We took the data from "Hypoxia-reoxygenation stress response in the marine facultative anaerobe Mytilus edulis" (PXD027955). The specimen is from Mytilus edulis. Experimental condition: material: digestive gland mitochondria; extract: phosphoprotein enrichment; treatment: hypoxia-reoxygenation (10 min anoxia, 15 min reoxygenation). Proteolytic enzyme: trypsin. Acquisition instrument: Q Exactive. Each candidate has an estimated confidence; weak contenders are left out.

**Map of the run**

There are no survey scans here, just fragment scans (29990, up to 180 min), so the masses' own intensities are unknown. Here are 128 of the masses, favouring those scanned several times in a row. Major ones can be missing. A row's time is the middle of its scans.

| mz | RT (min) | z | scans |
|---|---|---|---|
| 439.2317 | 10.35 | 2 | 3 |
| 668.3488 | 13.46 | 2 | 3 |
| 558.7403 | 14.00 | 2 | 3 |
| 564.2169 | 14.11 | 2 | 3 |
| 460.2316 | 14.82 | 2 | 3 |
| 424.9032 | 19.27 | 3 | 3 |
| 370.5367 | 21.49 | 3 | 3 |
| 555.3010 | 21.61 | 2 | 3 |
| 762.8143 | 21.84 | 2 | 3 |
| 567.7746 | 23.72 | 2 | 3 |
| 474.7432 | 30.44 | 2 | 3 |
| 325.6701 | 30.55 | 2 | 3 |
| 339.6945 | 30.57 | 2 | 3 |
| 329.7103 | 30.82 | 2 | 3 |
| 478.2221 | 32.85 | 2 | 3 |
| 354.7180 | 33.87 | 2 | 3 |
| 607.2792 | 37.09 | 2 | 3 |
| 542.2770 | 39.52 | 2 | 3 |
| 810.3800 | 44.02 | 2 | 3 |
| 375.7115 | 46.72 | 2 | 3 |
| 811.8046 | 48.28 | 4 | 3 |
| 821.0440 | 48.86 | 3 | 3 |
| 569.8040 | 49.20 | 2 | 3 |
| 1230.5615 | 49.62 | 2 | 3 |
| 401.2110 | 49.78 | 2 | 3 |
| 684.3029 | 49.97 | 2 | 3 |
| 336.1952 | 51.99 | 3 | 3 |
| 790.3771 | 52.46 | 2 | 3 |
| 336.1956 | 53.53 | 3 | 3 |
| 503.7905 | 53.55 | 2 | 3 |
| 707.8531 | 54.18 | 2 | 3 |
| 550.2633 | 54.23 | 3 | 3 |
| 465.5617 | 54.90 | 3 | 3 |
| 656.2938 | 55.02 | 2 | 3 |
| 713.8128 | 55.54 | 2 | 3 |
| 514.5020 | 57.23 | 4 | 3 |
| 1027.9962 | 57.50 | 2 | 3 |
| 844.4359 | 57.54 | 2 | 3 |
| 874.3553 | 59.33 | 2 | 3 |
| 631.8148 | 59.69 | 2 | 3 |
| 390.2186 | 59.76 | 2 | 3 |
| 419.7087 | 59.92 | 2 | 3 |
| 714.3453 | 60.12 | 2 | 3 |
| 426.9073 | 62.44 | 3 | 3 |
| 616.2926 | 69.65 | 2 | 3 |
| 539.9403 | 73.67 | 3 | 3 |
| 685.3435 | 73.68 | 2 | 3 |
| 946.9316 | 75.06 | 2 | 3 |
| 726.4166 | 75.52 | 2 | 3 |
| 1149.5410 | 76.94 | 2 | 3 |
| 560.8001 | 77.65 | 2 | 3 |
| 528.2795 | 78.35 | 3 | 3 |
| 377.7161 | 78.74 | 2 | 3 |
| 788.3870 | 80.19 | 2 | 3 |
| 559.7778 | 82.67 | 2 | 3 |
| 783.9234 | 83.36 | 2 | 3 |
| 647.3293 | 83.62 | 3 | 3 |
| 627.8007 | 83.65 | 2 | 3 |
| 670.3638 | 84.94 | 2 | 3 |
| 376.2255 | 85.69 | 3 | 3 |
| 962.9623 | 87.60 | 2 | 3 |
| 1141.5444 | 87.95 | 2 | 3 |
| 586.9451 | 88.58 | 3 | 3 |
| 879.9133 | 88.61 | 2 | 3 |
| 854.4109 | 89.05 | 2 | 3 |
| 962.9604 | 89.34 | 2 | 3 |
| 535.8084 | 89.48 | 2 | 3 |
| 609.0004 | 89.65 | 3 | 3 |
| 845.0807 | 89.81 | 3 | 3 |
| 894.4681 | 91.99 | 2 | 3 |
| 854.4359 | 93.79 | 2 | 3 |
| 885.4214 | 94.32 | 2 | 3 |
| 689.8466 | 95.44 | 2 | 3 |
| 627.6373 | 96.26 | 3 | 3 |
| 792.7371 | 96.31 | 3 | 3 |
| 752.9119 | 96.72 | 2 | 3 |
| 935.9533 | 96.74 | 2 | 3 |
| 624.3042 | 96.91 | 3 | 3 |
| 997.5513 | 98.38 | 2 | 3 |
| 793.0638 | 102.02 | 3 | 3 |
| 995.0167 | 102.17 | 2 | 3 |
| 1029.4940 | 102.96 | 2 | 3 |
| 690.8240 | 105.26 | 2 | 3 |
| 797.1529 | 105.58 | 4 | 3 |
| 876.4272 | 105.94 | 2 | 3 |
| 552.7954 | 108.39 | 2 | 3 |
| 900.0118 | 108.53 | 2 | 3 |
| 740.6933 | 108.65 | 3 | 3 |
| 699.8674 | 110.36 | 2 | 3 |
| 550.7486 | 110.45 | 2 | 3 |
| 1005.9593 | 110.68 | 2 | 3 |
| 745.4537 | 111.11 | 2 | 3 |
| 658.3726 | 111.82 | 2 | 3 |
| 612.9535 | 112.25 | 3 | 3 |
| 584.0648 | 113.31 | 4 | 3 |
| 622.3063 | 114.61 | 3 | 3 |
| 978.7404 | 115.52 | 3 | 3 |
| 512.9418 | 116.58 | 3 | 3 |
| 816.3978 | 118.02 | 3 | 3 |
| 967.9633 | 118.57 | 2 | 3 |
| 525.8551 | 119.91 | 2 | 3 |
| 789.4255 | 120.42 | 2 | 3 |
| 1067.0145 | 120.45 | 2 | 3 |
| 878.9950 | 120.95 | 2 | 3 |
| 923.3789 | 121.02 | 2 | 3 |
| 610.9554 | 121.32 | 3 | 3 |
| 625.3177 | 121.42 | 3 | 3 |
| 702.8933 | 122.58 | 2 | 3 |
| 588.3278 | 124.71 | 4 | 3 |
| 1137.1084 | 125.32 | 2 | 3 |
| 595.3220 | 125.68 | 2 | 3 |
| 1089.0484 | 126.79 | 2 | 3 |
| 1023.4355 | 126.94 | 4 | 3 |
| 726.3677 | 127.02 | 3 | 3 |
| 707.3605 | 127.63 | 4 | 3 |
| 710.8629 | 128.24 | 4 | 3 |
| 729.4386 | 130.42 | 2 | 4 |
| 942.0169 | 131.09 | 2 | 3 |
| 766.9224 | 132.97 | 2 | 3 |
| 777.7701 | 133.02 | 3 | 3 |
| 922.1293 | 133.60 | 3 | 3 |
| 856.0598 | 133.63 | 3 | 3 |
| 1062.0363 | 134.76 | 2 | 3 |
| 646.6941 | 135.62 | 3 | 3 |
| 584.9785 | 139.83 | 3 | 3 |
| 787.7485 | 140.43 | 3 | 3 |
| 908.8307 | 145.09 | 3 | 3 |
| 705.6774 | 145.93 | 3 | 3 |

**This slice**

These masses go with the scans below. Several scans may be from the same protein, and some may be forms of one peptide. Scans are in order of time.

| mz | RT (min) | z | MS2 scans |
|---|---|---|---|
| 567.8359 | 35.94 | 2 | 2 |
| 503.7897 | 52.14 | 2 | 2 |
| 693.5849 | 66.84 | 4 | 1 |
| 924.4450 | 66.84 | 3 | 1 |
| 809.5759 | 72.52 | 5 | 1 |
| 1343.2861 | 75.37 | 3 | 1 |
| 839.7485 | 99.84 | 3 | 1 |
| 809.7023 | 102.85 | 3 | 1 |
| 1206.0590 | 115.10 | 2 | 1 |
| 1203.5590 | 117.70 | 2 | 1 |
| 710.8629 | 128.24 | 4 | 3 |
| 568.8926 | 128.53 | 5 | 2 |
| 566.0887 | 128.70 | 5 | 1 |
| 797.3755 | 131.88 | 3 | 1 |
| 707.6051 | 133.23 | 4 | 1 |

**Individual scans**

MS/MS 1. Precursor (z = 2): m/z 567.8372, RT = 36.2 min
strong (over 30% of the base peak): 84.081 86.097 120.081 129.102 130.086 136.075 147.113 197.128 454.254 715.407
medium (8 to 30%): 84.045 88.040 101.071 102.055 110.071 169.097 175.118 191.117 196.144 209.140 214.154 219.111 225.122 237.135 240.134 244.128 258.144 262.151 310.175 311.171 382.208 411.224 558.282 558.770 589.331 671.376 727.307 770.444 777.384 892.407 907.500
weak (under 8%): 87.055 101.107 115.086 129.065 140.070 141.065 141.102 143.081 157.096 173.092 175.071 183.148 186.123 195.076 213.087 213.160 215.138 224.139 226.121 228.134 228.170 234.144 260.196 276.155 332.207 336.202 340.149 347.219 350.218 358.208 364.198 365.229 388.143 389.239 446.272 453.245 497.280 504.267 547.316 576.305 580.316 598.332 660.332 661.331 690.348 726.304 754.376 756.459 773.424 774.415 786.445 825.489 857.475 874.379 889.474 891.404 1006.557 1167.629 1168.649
Labelled peaks: 147.113 y1 +K | 310.175 y2 +Y | 411.224 y3 +T | 671.376 y5 +IF | 770.444 y6 +V | 907.500 y7 +H | 454.254 y7 2+ | 228.170 b2 +KV | 365.229 b3 +H | 825.489 b7 | 129.102 y1-H2O | 130.086 y1-NH3 | 347.219 b3-H2O | 224.139 b4-NH3 2+ | 101.107 a1 | 336.202 int VHV | 350.218 int HVI | 84.081 imm. K-NH3 | 86.097 imm. L/I | 110.071 imm. H | 120.081 imm. F | 136.075 imm. Y
Best candidate: KVHVIFTYK, probability 99%
Protein: Calreticulin (MEDL_18512, A0A8S3R7D4)

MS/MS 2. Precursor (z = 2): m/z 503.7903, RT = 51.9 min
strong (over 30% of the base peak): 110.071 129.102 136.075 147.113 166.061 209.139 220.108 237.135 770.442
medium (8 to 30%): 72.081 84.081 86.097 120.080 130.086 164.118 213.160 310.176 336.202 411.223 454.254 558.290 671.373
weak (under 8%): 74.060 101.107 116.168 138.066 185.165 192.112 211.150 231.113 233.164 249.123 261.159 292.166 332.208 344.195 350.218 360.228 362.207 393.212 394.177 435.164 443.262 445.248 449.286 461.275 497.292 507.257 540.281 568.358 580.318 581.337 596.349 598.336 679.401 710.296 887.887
Relative to scan 1, this peptide measures about 128.09 Da lighter. Shared peaks include scan 1's y1, y2, y3, y5, y6 and y7 2+. Shifted by that mass: scan 1's b3 to 237.135 (b2 here).
Labelled peaks: 147.113 y1 +K | 310.176 y2 +Y | 411.223 y3 +T | 558.290 y4 +F | 671.373 y5 +I | 770.442 y6 +V | 454.254 y7 2+ +H | 237.135 b2 +VH | 336.202 b3 +V | 449.286 b4 +I | 596.349 b5 +F | 129.102 y1-H2O | 130.086 y1-NH3 | 292.166 y2-H2O | 393.212 y3-H2O | 540.281 y4-H2O | 445.248 y7-H2O 2+ | 209.139 a2 | 568.358 a5 | 185.165 int VI-CO | 213.160 int VI | 231.113 int FT-H2O | 233.164 int IF-CO | 249.123 int FT | 261.159 int IF | 344.195 int IFT-H2O | 350.218 int HVI | 360.228 int VIF | 362.207 int IFT | 461.275 int VIFT | 72.081 imm. V | 74.060 imm. T | 84.081 imm. K-NH3 | 86.097 imm. L/I | 101.107 imm. K | 110.071 imm. H | 120.080 imm. F | 136.075 imm. Y
Best candidate: VHVIFTYK, probability 99%
Protein: Calreticulin (MEDL_18512, A0A8S3R7D4)

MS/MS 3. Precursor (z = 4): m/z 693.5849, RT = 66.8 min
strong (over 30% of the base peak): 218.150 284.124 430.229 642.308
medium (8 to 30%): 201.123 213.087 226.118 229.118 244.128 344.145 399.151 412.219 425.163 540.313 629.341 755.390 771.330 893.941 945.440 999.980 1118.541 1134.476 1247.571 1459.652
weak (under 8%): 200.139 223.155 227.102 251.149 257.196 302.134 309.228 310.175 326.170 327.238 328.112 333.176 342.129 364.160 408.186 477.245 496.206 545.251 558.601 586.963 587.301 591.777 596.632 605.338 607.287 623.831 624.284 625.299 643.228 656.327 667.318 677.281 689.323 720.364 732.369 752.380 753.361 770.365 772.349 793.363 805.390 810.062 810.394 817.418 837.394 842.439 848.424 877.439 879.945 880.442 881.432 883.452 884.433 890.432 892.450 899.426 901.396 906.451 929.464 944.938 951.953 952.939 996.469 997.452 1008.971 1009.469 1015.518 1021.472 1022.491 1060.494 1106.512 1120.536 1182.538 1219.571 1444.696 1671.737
Labelled peaks: 218.150 y2 +AK | 333.176 y3 +D | 430.229 y4 +P | 545.251 y5 +D | 642.308 y6 +P | 755.390 y7 +I | 892.450 y8 +H | 1118.541 y10 +PE | 944.938 y16 2+ | 810.062 y21 3+ | 229.118 b2 +ID | 344.145 b3 +D | 883.452 b8 | 1008.971 b17 2+ | 200.139 y2-H2O | 412.219 y4-H2O | 201.123 a2 | 689.323 prec-NH3 4+ | 213.087 int DP | 223.155 int HI-CO | 227.102 int PE | 244.128 int DK | 251.149 int HI | 257.196 int KK | 284.124 int DPA | 326.170 int IPD | 328.112 int DDP | 342.129 int PED | 364.160 int PEH | 399.151 int DDPA | 425.163 int PDPD | 477.245 int PEHI | 496.206 int PDPDA | 540.313 int PADKK | 771.330 int PEDWDK | 810.394 y21 3+ isotope | 945.440 y16 2+ isotope | 1009.469 b17 2+ isotope
Best candidate: IDDPADKKPEDWDKPEHIPDPDAK, probability 99%
Protein: Calreticulin (MEDL_18512, A0A8S3R7D4)

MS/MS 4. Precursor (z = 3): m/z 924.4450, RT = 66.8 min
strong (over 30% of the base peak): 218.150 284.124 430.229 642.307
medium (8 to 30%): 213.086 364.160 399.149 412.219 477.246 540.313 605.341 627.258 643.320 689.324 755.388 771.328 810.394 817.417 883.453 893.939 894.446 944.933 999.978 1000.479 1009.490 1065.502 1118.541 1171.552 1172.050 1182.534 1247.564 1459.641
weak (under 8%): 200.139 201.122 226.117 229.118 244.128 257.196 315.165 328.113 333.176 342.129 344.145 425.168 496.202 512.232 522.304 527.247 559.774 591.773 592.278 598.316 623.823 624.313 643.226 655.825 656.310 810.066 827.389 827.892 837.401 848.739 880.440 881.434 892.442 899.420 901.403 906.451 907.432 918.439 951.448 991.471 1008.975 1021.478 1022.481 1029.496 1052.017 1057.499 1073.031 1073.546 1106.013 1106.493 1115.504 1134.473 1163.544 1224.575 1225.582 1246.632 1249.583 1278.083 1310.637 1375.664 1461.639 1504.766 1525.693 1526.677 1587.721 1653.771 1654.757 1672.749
The same neutral mass as scan 3, at another charge and at about the same time. Recurring here: that scan's y3, y4, y6, y7, y8, y10, y16 2+ and y21 3+.
Labelled peaks: 218.150 y2 +AK | 333.176 y3 +D | 430.229 y4 +P | 642.307 y6 +PD | 755.388 y7 +I | 892.442 y8 +H | 1021.478 y9 +E | 1118.541 y10 +P | 559.774 y10 2+ | 1246.632 y11 +K | 623.823 y11 2+ | 944.933 y16 2+ | 1073.031 y18 2+ +KK | 810.066 y21 3+ +PAD | 229.118 b2 +ID | 344.145 b3 +D | 512.232 b5 +PA | 627.258 b6 +D | 883.453 b8 +KK | 1224.575 b11 +PED | 1525.693 b13 +WD | 1653.771 b14 +K | 827.389 b14 2+ | 1008.975 b17 2+ +PEH | 1065.502 b18 2+ +I | 1171.552 b20 2+ +PD | 200.139 y2-H2O | 315.165 y3-H2O | 412.219 y4-H2O | 527.247 y5-H2O | 1000.479 y17-NH3 2+ | 201.122 a2 | 918.439 prec-H2O 3+ | 213.086 int DP | 244.128 int DK | 257.196 int KK | 284.124 int DPA | 328.113 int DDP | 342.129 int PED | 364.160 int PEH | 399.149 int DDPA | 425.168 int PDPD | 477.246 int PEHI | 496.202 int PDPDA | 540.313 int PADKK | 689.324 int PEHIPD | 771.328 int PEDWDK | 810.394 y21 3+ isotope | 827.892 b14 2+ isotope | 1172.050 b20 2+ isotope | 1225.582 b11 isotope
Best candidate: IDDPADKKPEDWDKPEHIPDPDAK, probability 99%
Protein: Calreticulin (MEDL_18512, A0A8S3R7D4)

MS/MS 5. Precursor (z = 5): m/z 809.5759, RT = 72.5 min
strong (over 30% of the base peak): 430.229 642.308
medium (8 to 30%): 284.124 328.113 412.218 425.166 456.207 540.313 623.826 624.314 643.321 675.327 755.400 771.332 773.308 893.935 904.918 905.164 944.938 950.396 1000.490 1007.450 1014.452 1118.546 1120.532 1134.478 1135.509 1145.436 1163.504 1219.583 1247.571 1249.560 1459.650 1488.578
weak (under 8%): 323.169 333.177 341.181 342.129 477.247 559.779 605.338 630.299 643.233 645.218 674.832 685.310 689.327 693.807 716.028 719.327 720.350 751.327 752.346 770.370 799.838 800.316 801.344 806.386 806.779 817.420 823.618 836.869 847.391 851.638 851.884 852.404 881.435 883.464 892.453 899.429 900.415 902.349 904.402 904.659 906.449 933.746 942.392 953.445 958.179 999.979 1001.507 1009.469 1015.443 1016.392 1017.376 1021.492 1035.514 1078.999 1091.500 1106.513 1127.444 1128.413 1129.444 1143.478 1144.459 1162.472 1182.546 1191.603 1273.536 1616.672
Relative to scan 4, the neutral mass is about 1272.53 Da heavier. Shared peaks include scan 4's y6, y7, y8, y9, y10, y10 2+, y11 2+ and y16 2+. Shifted by that mass: scan 4's b3 to 1616.672 (b13 here).
Labelled peaks: 333.177 y3 +DAK | 430.229 y4 +P | 642.308 y6 +PD | 755.400 y7 +I | 892.453 y8 +H | 1021.492 y9 +E | 1118.546 y10 +P | 559.779 y10 2+ | 623.826 y11 2+ +K | 944.938 y16 2+ | 630.299 y16 3+ | 341.181 b3 +KPD | 456.207 b4 +D | 773.308 b6 +W[+15.9949]D | 902.349 b7 +E | 1016.392 b8 +N | 1145.436 b9 +E | 1273.536 b10 +K | 693.807 b11 2+ +I | 751.327 b12 2+ +D | 1616.672 b13 +D | 950.396 b16 2+ +PAD | 1014.452 b17 2+ +K | 719.327 b18 3+ +K | 412.218 y4-H2O | 999.979 y17-H2O 2+ | 323.169 b3-H2O | 1128.413 b9-NH3 | 799.838 b13-H2O 2+ | 800.316 b13-NH3 2+ | 1182.546 b20-H2O 2+ | 284.124 int DPA | 328.113 int PDD | 342.129 int PED | 425.166 int PDPD | 477.247 int PEHI | 540.313 int PADKK | 643.233 int PEDWD | 645.218 int PDDW[+15.9949]D | 689.327 int PEHIPD | 771.332 int PEDWDK | 1000.490 y17-H2O 2+ isotope
Best candidate: KPDDW[+15.9949]DENEKIDDPADKKPEDWDKPEHIPDPDAK, probability 75%
Protein: Calreticulin (MEDL_18512, A0A8S3R7D4), if the peptide is right

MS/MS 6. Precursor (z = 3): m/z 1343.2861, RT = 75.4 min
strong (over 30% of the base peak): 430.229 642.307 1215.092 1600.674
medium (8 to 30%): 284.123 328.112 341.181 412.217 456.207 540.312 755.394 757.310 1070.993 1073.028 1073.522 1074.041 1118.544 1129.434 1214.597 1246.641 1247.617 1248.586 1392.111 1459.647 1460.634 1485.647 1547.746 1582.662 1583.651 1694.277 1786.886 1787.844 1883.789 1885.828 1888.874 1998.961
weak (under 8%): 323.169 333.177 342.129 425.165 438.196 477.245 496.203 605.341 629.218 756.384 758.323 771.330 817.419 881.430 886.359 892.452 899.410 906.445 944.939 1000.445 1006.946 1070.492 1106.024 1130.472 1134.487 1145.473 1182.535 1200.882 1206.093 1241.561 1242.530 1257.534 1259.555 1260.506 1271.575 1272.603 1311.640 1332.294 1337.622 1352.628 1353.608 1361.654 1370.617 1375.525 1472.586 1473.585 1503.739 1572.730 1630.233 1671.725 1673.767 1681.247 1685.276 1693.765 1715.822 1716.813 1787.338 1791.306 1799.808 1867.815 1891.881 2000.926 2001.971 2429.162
Relative to scan 4, this peptide measures about 1256.52 Da heavier. Recurring here: scan 4's y4, y6, y7, y8, y10, y11, y16 2+ and y18 2+. Moved by the same mass, divided by the ion's charge: that scan's b2 to 1485.647 (b12 here), b3 to 1600.674 (b13 here), b6 to 1883.789 (b16 here), b18 2+ to 1693.765 (b28 2+ here), b20 2+ to 1799.808 (b30 2+ here).
Labelled peaks: 333.177 y3 +DAK | 430.229 y4 +P | 642.307 y6 +PD | 755.394 y7 +I | 892.452 y8 +H | 1118.544 y10 +PE | 1246.641 y11 +K | 1361.654 y12 +D | 1547.746 y13 +W | 1888.874 y16 +PED | 944.939 y16 2+ | 1073.028 y18 2+ +KK | 1214.597 y21 2+ +PAD | 341.181 b3 +KPD | 456.207 b4 +D | 757.310 b6 +WD | 886.359 b7 +E | 1129.434 b9 +NE | 1257.534 b10 +K | 1370.617 b11 +I | 1485.647 b12 +D | 1600.674 b13 +D | 1883.789 b16 +PAD | 1070.492 b18 2+ +KK | 1693.765 b28 2+ | 1799.808 b30 2+ +PD | 412.217 y4-H2O | 1998.961 y17-H2O | 323.169 b3-H2O | 438.196 b4-H2O | 1353.608 b11-NH3 | 1582.662 b13-H2O | 1583.651 b13-NH3 | 1685.276 b28-NH3 2+ | 1791.306 b30-NH3 2+ | 1337.622 prec-NH3 3+ | 284.123 int DPA | 328.112 int PDD | 342.129 int PED | 425.165 int PDPD | 477.245 int PEHI | 496.203 int PDPDA | 540.312 int PADKK | 629.218 int PDDWD | 771.330 int PEDWDK | 1070.993 b18 2+ isotope | 1073.522 y18 2+ isotope | 1215.092 y21 2+ isotope | 1694.277 b28 2+ isotope
Best candidate: KPDDWDENEKIDDPADKKPEDWDKPEHIPDPDAK, probability 99%
Protein: Calreticulin (MEDL_18512, A0A8S3R7D4)

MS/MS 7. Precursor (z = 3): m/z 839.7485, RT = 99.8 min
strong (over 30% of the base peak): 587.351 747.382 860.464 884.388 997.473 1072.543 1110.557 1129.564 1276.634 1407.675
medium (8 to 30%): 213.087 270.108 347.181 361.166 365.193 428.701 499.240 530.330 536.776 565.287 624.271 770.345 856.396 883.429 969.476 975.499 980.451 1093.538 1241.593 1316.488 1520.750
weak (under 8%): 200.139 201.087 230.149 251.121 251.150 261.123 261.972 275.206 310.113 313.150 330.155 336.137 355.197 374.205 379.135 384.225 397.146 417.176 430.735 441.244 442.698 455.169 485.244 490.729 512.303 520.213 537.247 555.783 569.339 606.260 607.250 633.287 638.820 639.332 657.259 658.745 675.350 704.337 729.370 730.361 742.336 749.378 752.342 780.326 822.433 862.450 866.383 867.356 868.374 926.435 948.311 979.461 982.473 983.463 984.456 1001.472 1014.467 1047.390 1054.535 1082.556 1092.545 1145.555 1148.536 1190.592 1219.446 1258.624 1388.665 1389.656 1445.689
Labelled peaks: 275.206 y2 +KK | 530.330 y5 +PGT | 587.351 y6 +G | 747.382 y7 +C[+57.0215] | 860.464 y8 +I | 430.735 y8 2+ | 975.499 y9 +D | 1072.543 y10 +P | 536.776 y10 2+ | 1129.564 y11 +G | 565.287 y11 2+ | 1276.634 y12 +F | 638.820 y12 2+ | 1407.675 y13 +M | 704.337 y13 2+ | 1520.750 y14 +I | 1145.555 y21 2+ | 365.193 b3 +NLH | 624.271 b6 +GDS | 361.166 b7 2+ +P | 884.388 b8 +Y | 442.698 b8 2+ | 997.473 b9 +L | 499.240 b9 2+ | 1110.557 b10 +I | 555.783 b10 2+ | 1241.593 b11 +M | 1388.665 b12 +F | 1445.689 b13 +G | 569.339 y6-H2O | 729.370 y7-H2O | 730.361 y7-NH3 | 1054.535 y10-H2O | 1258.624 y12-H2O | 1389.656 y13-H2O | 347.181 b3-H2O | 520.213 b5-NH3 | 606.260 b6-H2O | 607.250 b6-NH3 | 866.383 b8-H2O | 867.356 b8-NH3 | 979.461 b9-H2O | 980.451 b9-NH3 | 490.729 b9-NH3 2+ | 1092.545 b10-H2O | 1093.538 b10-NH3 | 200.139 a2 | 856.396 a8 | 969.476 a9 | 1082.556 a10 | 213.087 int PD | 230.149 int TK | 251.150 int LH | 261.123 int PY | 270.108 int GPD | 310.113 int HGD | 313.150 int GPGT | 336.137 int MFG | 374.205 int PYL | 384.225 int PGTK | 397.146 int HGDS | 417.176 int FGPD
Best candidate: NLHGDSPYLIMFGPDIC[+57.0215]GPGTKK, probability 99%
Protein: Calreticulin (MEDL_18512, A0A8S3R7D4)

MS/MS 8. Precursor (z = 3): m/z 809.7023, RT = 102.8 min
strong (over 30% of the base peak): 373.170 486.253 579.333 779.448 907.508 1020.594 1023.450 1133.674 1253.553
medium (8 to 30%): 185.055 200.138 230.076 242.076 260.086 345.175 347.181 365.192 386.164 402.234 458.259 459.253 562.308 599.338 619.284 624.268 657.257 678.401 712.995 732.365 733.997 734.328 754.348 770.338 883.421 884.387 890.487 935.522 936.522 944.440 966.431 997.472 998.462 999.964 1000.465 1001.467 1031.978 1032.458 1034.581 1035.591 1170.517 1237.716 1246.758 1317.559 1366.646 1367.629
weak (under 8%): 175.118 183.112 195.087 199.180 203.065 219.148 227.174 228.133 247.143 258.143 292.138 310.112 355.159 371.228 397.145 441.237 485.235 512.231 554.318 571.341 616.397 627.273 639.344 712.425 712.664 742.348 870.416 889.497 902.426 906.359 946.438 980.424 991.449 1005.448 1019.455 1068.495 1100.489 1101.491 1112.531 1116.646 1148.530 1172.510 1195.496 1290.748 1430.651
Compared with scan 7, this peptide measures about 90.14 Da lighter. Shared peaks include scan 7's b3, b6, b8 and b9. Moved by the same mass, divided by the ion's charge: scan 7's y13 to 1317.559 (y12 here), y21 2+ to 1100.489 (y20 2+ here).
Labelled peaks: 402.234 y4 | 459.253 y5 +G | 619.284 y6 +C[+57.0215] | 732.365 y7 +I | 966.431 y9 +PD[+21.9819] | 1023.450 y10 +G | 512.231 y10 2+ | 1170.517 y11 +F | 1317.559 y12 +M[+15.9949] | 1430.651 y13 +I | 902.426 y16 2+ +PYL | 1100.489 y20 2+ | 733.997 y20 3+ | 228.133 b2 +NL | 365.192 b3 +H | 624.268 b6 +GDS | 884.387 b8 +PY | 997.472 b9 +L | 1005.448 y10-H2O | 1253.553 y12-CH4SO | 1366.646 y13-CH4SO | 1068.495 y20-CH4SO 2+ | 1148.530 y21-NH3 2+ | 347.181 b3-H2O | 200.138 a2 | 242.076 int GDS-H2O | 260.086 int GDS | 310.112 int HGD | 397.145 int HGDS | 734.328 y20 3+ isotope
Best candidate: NLHGDSPYLIM[+15.9949]FGPDIC[+57.0215]GPGTK plus a sodium ion in place of a proton (+21.982 Da), site not determined, probability 90%
Protein: Calreticulin (MEDL_18512, A0A8S3R7D4)

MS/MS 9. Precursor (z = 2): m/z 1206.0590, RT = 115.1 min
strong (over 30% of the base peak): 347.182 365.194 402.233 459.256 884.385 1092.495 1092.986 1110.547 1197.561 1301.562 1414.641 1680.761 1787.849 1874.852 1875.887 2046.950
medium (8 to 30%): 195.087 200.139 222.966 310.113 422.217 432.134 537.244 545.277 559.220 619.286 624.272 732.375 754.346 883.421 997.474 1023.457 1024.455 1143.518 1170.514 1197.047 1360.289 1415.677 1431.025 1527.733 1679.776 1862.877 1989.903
Compared with scan 8, this peptide measures about 15.98 Da lighter. The peaks in common include scan 8's b8, b9, y4, y5, y6, y7, y10 and y11. Moved by the same mass, divided by the ion's charge: scan 8's y12 to 1301.562, y13 to 1414.641, y20 2+ to 1092.495.
Labelled peaks: 402.233 y4 | 459.256 y5 +G | 619.286 y6 +C[+57.0215] | 732.375 y7 +I | 1023.457 y10 +GPD[+21.9819] | 1170.514 y11 +F | 1301.562 y12 +M | 1414.641 y13 +I | 1527.733 y14 +L | 1787.849 y16 +PY | 1874.852 y17 +S | 1989.903 y18 +D | 2046.950 y19 +G | 1092.495 y20 2+ +H | 365.194 b3 +NLH | 422.217 b4 +G | 537.244 b5 +D | 624.272 b6 +S | 884.385 b8 +PY | 997.474 b9 +L | 1110.547 b10 +I | 1679.776 b15 | 347.182 b3-H2O | 200.139 a2 | 1197.047 prec-H2O 2+ | 1197.561 prec-NH3 2+ | 195.087 int HG | 310.113 int HGD | 1024.455 y10 isotope | 1092.986 y20 2+ isotope
Best candidate: NLHGDSPYLIMFGPDIC[+57.0215]GPGTK with a sodium ion in place of a proton (+21.982 Da); the site is not settled, probability 90%
Protein: Calreticulin (MEDL_18512, A0A8S3R7D4)

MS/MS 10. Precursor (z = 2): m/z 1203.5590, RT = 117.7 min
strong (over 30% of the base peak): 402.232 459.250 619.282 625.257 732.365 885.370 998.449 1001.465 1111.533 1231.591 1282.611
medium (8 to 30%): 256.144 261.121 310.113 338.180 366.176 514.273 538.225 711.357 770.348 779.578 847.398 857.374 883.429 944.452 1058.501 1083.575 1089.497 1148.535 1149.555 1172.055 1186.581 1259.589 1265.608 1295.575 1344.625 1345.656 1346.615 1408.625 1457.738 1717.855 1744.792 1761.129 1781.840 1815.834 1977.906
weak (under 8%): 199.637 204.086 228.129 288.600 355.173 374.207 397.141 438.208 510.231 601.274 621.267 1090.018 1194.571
Relative to scan 8, this peptide measures about 20.98 Da lighter. Shared peaks include that scan's y4, y5, y6 and y7.
Labelled peaks: 402.232 y4 | 459.250 y5 +G | 619.282 y6 +C[+57.0215] | 732.365 y7 +I | 847.398 y8 +D | 944.452 y9 +P | 1001.465 y10 +G | 1148.535 y11 +F | 1295.575 y12 +M[+15.9949] | 1781.840 y16 | 1089.497 y20 2+ | 366.176 b3 +N[+0.9840]LH | 538.225 b5 +GD | 625.257 b6 +S | 885.370 b8 +PY | 998.449 b9 +L | 1111.533 b10 +I | 601.274 y6-H2O | 1457.738 y14-CH4SO | 1717.855 y16-CH4SO | 1194.571 b11-CH4SO | 621.267 b11-NH3 2+ | 338.180 a3 | 510.231 a5 | 857.374 a8 | 261.121 int PY | 310.113 int HGD | 374.207 int PYL
Best candidate: N[+0.9840]LHGDSPYLIM[+15.9949]FGPDIC[+57.0215]GPGTK, probability 98%
Protein: Calreticulin (MEDL_18512, A0A8S3R7D4)

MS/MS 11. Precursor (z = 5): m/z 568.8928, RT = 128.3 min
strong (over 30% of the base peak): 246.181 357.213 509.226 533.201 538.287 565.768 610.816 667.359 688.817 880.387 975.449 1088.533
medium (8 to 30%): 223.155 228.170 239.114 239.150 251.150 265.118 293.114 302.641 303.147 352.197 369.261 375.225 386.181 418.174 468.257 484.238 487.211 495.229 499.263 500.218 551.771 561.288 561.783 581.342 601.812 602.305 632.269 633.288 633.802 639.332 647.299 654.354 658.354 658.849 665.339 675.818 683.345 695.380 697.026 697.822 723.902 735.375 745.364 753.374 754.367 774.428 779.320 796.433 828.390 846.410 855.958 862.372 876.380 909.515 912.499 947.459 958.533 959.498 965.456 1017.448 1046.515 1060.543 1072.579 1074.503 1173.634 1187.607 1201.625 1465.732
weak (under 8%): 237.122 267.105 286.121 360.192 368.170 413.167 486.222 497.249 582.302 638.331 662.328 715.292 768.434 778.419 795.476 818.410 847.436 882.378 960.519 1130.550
Labelled peaks: 246.181 y2 +VK | 375.225 y3 +E | 538.287 y4 +Y | 639.332 y5 +T | 753.374 y6 +N | 965.456 y8 +PD | 561.288 y9 2+ +R | 610.816 y10 2+ +V | 667.359 y11 2+ +I | 723.902 y12 2+ +L | 774.428 y13 2+ +T | 855.958 y14 2+ +Y | 912.499 y15 2+ +L | 654.354 y16 3+ +H | 418.174 b3 +C[+57.0215]KD[+14.0157] | 533.201 b4 +D | 267.105 b4 2+ | 632.269 b5 +V | 880.387 b7 +FT | 1017.448 b8 +H | 509.226 b8 2+ | 565.768 b9 2+ +L | 647.299 b10 2+ +Y | 697.822 b11 2+ +T | 754.367 b12 2+ +L | 658.354 b16 3+ | 228.170 y2-H2O | 357.213 y3-H2O | 735.375 y6-H2O | 601.812 y10-H2O 2+ | 602.305 y10-NH3 2+ | 658.849 y11-NH3 2+ | 847.436 y14-NH3 2+ | 862.372 b7-H2O | 500.218 b8-H2O 2+ | 688.817 b11-H2O 2+ | 745.364 b12-H2O 2+ | 223.155 int HL-CO | 237.122 int YT-CO | 239.114 int TH | 251.150 int HL | 265.118 int YT | 293.114 int YE | 352.197 int THL | 368.170 int FTH-H2O | 369.261 int IVR | 386.181 int FTH | 468.257 int VRPD | 499.263 int FTHL
Best candidate: C[+57.0215]KD[+14.0157]DVFTHLYTLIVRPDNTYEVK, probability 50% / C[+57.0215]K[+14.0157]DDVFTHLYTLIVRPDNTYEVK, probability 30% / C[+57.0215]KDD[+14.0157]VFTHLYTLIVRPDNTYEVK, probability 5%
Protein: Calreticulin (MEDL_18512, A0A8S3R7D4)

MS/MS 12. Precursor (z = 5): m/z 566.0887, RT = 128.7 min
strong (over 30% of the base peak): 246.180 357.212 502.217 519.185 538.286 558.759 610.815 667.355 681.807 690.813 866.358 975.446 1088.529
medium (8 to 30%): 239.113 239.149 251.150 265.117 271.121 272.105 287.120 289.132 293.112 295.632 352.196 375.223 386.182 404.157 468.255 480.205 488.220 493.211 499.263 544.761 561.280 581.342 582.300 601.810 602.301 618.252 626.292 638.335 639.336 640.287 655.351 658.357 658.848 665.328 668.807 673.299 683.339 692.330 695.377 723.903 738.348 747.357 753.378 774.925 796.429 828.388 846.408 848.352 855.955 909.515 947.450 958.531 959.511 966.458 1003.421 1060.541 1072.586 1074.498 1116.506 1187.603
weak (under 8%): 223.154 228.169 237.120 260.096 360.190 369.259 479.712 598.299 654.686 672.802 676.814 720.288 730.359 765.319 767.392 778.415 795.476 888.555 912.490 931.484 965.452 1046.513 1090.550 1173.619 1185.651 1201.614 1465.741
Labelled peaks: 246.180 y2 +VK | 375.223 y3 +E | 538.286 y4 +Y | 639.336 y5 +T | 753.378 y6 +N | 965.452 y8 +PD | 561.280 y9 2+ +R | 610.815 y10 2+ +V | 667.355 y11 2+ +I | 723.903 y12 2+ +L | 855.955 y14 2+ +YT | 912.490 y15 2+ +L | 289.132 b2 +C[+57.0215]K | 404.157 b3 +D | 519.185 b4 +D | 260.096 b4 2+ | 618.252 b5 +V | 765.319 b6 +F | 866.358 b7 +T | 1003.421 b8 +H | 502.217 b8 2+ | 1116.506 b9 +L | 558.759 b9 2+ | 640.287 b10 2+ +Y | 690.813 b11 2+ +T | 747.357 b12 2+ +L | 931.484 b15 2+ +IVR | 228.169 y2-H2O | 357.212 y3-H2O | 947.450 y8-H2O | 601.810 y10-H2O 2+ | 602.301 y10-NH3 2+ | 658.357 y11-H2O 2+ | 658.848 y11-NH3 2+ | 271.121 b2-H2O | 272.105 b2-NH3 | 848.352 b7-H2O | 493.211 b8-H2O 2+ | 681.807 b11-H2O 2+ | 738.348 b12-H2O 2+ | 223.154 int HL-CO | 237.120 int YT-CO | 239.113 int TH | 251.150 int HL | 265.117 int YT | 293.112 int YE | 352.196 int THL | 369.259 int IVR | 386.182 int FTH | 468.255 int VRPD | 499.263 int FTHL | 966.458 y8 isotope
Best candidate: C[+57.0215]KDDVFTHLYTLIVRPDNTYEVK, probability 99%
Protein: Calreticulin (MEDL_18512, A0A8S3R7D4)

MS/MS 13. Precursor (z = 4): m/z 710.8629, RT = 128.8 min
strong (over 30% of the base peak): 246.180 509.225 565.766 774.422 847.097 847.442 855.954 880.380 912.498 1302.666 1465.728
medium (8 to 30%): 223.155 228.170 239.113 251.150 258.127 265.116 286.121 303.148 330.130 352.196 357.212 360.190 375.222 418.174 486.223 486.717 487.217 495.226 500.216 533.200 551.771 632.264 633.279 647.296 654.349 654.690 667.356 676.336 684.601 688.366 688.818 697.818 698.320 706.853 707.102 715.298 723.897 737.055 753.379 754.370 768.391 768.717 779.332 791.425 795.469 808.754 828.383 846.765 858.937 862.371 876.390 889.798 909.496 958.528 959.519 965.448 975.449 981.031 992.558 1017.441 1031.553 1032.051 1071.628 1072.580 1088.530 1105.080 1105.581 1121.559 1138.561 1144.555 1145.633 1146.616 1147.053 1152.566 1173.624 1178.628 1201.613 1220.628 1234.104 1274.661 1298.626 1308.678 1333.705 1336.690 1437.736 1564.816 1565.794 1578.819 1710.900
Against scan 12, the neutral mass is about 14.02 Da heavier. Recurring here: that scan's y2, y3, y6, y8, y11 2+, y12 2+, y14 2+ and y15 2+. Moved by the same mass: that scan's b2 to 303.148, b3 to 418.174, b4 to 533.200, b5 to 632.264, b6 to 779.332.
Labelled peaks: 246.180 y2 +VK | 375.222 y3 +E | 753.379 y6 +NTY | 965.448 y8 +PD | 1121.559 y9 +R | 1220.628 y10 +V | 1333.705 y11 +I | 667.356 y11 2+ | 723.897 y12 2+ +L | 774.422 y13 2+ +T | 1710.900 y14 +Y | 855.954 y14 2+ | 912.498 y15 2+ +L | 981.031 y16 2+ +H | 654.349 y16 3+ | 1031.553 y17 2+ +T | 1105.080 y18 2+ +F | 737.055 y18 3+ | 846.765 y21 3+ +DDV | 303.148 b2 +C[+71.0371]K | 418.174 b3 +D | 533.200 b4 +D | 632.264 b5 +V | 779.332 b6 +F | 880.380 b7 +T | 1017.441 b8 +H | 509.225 b8 2+ | 565.766 b9 2+ +L | 647.296 b10 2+ +Y | 697.818 b11 2+ +T | 754.370 b12 2+ +L | 768.391 b19 3+ | 228.170 y2-H2O | 357.212 y3-H2O | 847.442 y14-NH3 2+ | 286.121 b2-NH3 | 862.371 b7-H2O | 500.216 b8-H2O 2+ | 688.818 b11-H2O 2+ | 223.155 int HL-CO | 239.113 int TH | 251.150 int HL | 265.116 int YT | 330.130 int DDV | 352.196 int THL | 698.320 b11 2+ isotope | 847.097 y21 3+ isotope | 1032.051 y17 2+ isotope | 1105.581 y18 2+ isotope
Best candidate: C[+71.0371]KDDVFTHLYTLIVRPDNTYEVK, probability 75%
Protein: Calreticulin (MEDL_18512, A0A8S3R7D4), if the peptide is right

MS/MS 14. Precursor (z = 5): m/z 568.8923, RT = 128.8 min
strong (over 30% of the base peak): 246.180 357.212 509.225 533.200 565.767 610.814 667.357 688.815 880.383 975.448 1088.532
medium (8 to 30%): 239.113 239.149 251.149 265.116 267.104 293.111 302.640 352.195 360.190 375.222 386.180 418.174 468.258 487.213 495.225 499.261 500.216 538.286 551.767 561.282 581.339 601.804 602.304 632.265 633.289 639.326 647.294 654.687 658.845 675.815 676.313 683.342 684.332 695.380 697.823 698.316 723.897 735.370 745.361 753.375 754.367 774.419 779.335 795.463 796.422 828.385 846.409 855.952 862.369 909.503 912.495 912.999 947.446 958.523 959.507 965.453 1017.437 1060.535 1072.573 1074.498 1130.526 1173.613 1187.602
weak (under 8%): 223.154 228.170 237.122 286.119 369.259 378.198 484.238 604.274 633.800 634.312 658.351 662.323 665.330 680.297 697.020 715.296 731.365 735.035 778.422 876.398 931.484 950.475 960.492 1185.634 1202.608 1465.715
Compared with scan 12, this peptide measures about 14.02 Da heavier. Recurring here: that scan's y6, y8, y9 2+, y10 2+, y11 2+, y12 2+, y14 2+ and y15 2+. Shifted by that mass, divided by the ion's charge: scan 12's b3 to 418.174, b4 to 533.200, b4 2+ to 267.104, b5 to 632.265, b6 to 779.335.
Labelled peaks: 246.180 y2 +VK | 375.222 y3 +E | 538.286 y4 +Y | 639.326 y5 +T | 753.375 y6 +N | 965.453 y8 +PD | 561.282 y9 2+ +R | 610.814 y10 2+ +V | 667.357 y11 2+ +I | 723.897 y12 2+ +L | 774.419 y13 2+ +T | 855.952 y14 2+ +Y | 912.495 y15 2+ +L | 418.174 b3 +C[+57.0215]KD[+14.0157] | 533.200 b4 +D | 267.104 b4 2+ | 632.265 b5 +V | 779.335 b6 +F | 880.383 b7 +T | 1017.437 b8 +H | 509.225 b8 2+ | 1130.526 b9 +L | 565.767 b9 2+ | 647.294 b10 2+ +Y | 697.823 b11 2+ +T | 754.367 b12 2+ +L | 658.351 b16 3+ | 228.170 y2-H2O | 357.212 y3-H2O | 735.370 y6-H2O | 947.446 y8-H2O | 1202.608 y10-H2O | 601.804 y10-H2O 2+ | 602.304 y10-NH3 2+ | 658.845 y11-NH3 2+ | 862.369 b7-H2O | 500.216 b8-H2O 2+ | 688.815 b11-H2O 2+ | 745.361 b12-H2O 2+ | 604.274 a5 | 223.154 int HL-CO | 237.122 int YT-CO | 239.113 int TH | 251.149 int HL | 265.116 int YT | 293.111 int YE | 352.195 int THL | 360.190 int LYT-H2O | 369.259 int IVR | 378.198 int LYT | 386.180 int FTH | 468.258 int VRPD | 499.261 int FTHL | 912.999 y15 2+ isotope
Best candidate: C[+57.0215]KD[+14.0157]DVFTHLYTLIVRPDNTYEVK, probability 75% / C[+57.0215]KDD[+14.0157]VFTHLYTLIVRPDNTYEVK, probability 10% / C[+57.0215]K[+14.0157]DDVFTHLYTLIVRPDNTYEVK, probability 5%
Protein: Calreticulin (MEDL_18512, A0A8S3R7D4)

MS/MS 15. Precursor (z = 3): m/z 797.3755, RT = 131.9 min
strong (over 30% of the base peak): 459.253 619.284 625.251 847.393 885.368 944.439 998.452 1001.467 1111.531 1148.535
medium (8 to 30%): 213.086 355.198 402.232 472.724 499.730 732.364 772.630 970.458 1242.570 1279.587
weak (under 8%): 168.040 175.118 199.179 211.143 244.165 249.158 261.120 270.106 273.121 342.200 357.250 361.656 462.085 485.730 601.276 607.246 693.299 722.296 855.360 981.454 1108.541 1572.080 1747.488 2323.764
Relative to scan 10, the neutral mass is about 16.00 Da lighter. Shared peaks include that scan's y4, y5, y6, y7, y8, y9, y10 and y11. Moved by the same mass: scan 10's y12 to 1279.587.
Labelled peaks: 402.232 y4 | 459.253 y5 +G | 619.284 y6 +C[+57.0215] | 732.364 y7 +I | 847.393 y8 +D | 944.439 y9 +P | 472.724 y9 2+ | 1001.467 y10 +G | 1148.535 y11 +F | 1279.587 y12 +M | 625.251 b6 | 722.296 b7 +P | 361.656 b7 2+ | 885.368 b8 +Y | 998.452 b9 +L | 499.730 b9 2+ | 1111.531 b10 +I | 1242.570 b11 +M | 601.276 y6-H2O | 607.246 b6-H2O | 970.458 a9 | 213.086 int PD | 261.120 int PY | 270.106 int GPD
Best candidate: N[+0.9840]LHGDSPYLIMFGPDIC[+57.0215]GPGTK, probability 90%
Protein: Calreticulin (MEDL_18512, A0A8S3R7D4)

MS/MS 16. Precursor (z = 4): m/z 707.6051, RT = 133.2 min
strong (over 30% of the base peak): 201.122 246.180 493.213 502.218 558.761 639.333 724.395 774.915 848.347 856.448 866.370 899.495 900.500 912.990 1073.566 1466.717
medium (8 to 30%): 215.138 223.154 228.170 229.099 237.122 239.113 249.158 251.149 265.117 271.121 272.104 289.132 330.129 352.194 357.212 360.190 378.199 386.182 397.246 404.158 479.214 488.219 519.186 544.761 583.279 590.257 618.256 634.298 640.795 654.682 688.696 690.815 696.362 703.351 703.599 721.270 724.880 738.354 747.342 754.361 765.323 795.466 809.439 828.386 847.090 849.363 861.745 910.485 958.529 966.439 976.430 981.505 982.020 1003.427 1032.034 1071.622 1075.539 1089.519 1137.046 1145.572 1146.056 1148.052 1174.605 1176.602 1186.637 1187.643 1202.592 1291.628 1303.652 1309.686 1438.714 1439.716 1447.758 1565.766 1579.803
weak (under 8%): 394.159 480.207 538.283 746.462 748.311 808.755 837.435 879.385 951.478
Relative to scan 12, the neutral mass is about 0.98 Da heavier. Shared peaks include scan 12's b7, b8, b8 2+, b9 2+, b11 2+, y2, y4 and y5. Moved by the same mass, divided by the ion's charge: scan 12's y6 to 754.361, y8 to 966.439, y12 2+ to 724.395, y14 2+ to 856.448, y15 2+ to 912.990.
Labelled peaks: 246.180 y2 +VK | 538.283 y4 +YE | 639.333 y5 +T | 754.361 y6 +N[+0.9840] | 966.439 y8 +PD | 724.395 y12 2+ | 774.915 y13 2+ +T | 856.448 y14 2+ +Y | 912.990 y15 2+ +L | 654.682 y16 3+ +H | 1032.034 y17 2+ +T | 808.755 y20 3+ +DVF | 847.090 y21 3+ +D | 289.132 b2 +C[+57.0215]K | 404.158 b3 +D | 519.186 b4 +D | 618.256 b5 +V | 765.323 b6 +F | 866.370 b7 +T | 1003.427 b8 +H | 502.218 b8 2+ | 558.761 b9 2+ +L | 690.815 b11 2+ +YT | 1145.572 b19 2+ | 228.170 y2-H2O | 357.212 y3-H2O | 271.121 b2-H2O | 272.104 b2-NH3 | 493.213 b8-H2O 2+ | 738.354 b12-H2O 2+ | 1137.046 b19-NH3 2+ | 590.257 a5 | 703.351 prec-NH3 4+ | 215.138 int TL | 223.154 int HL-CO | 237.122 int YT-CO | 239.113 int TH | 251.149 int HL | 265.117 int YT | 330.129 int DDV | 352.194 int THL | 360.190 int LYT-H2O | 378.199 int LYT | 386.182 int FTH | 394.159 int TYE | 721.270 int PDN[+0.9840]TYE | 703.599 prec-NH3 4+ isotope
Best candidate: C[+57.0215]KDDVFTHLYTLIVRPDN[+0.9840]TYEVK, probability 99%
Protein: Calreticulin (MEDL_18512, A0A8S3R7D4)

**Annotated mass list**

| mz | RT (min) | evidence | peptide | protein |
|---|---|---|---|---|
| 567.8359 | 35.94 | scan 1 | KVHVIFTYK | Calreticulin (A0A8S3R7D4) |
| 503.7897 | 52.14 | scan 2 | VHVIFTYK | Calreticulin (A0A8S3R7D4) |
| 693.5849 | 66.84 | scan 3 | IDDPADKKPEDWDKPEHIPDPDAK | Calreticulin (A0A8S3R7D4) |
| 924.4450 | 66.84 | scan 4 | IDDPADKKPEDWDKPEHIPDPDAK | Calreticulin (A0A8S3R7D4) |
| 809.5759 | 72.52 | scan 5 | KPDDW[+15.9949]DENEKIDDPADKKPEDWDKPEHIPDPDAK (uncertain) | Calreticulin (A0A8S3R7D4), if the peptide is right |
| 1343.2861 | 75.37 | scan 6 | KPDDWDENEKIDDPADKKPEDWDKPEHIPDPDAK | Calreticulin (A0A8S3R7D4) |
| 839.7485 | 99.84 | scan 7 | NLHGDSPYLIMFGPDIC[+57.0215]GPGTKK | Calreticulin (A0A8S3R7D4) |
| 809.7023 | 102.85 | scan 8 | NLHGDSPYLIM[+15.9949]FGPDIC[+57.0215]GPGTK plus a sodium ion in place of a proton (+21.982 Da), site not determined | Calreticulin (A0A8S3R7D4) |
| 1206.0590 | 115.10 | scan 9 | NLHGDSPYLIMFGPDIC[+57.0215]GPGTK plus a sodium ion in place of a proton (+21.982 Da), site not determined | Calreticulin (A0A8S3R7D4) |
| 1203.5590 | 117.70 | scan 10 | N[+0.9840]LHGDSPYLIM[+15.9949]FGPDIC[+57.0215]GPGTK | Calreticulin (A0A8S3R7D4) |
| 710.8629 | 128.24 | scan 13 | C[+71.0371]KDDVFTHLYTLIVRPDNTYEVK (uncertain) | Calreticulin (A0A8S3R7D4), if the peptide is right |
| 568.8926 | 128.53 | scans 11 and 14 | C[+57.0215]KD[+14.0157]DVFTHLYTLIVRPDNTYEVK (site uncertain) | Calreticulin (A0A8S3R7D4) |
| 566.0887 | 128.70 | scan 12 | C[+57.0215]KDDVFTHLYTLIVRPDNTYEVK | Calreticulin (A0A8S3R7D4) |
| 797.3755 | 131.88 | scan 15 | N[+0.9840]LHGDSPYLIMFGPDIC[+57.0215]GPGTK | Calreticulin (A0A8S3R7D4) |
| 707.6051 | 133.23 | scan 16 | C[+57.0215]KDDVFTHLYTLIVRPDN[+0.9840]TYEVK | Calreticulin (A0A8S3R7D4) |

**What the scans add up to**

- Scans 1, 2, 3, 4, 6, 7, 8, 9, 10, 11, 12, 14, 15 and 16: 7 peptides of Calreticulin (MEDL_18512, A0A8S3R7D4). These scans cover residues 121-151, 163-185 and 215-248 of its 412 residues. Scans 5 and 13 may belong here too.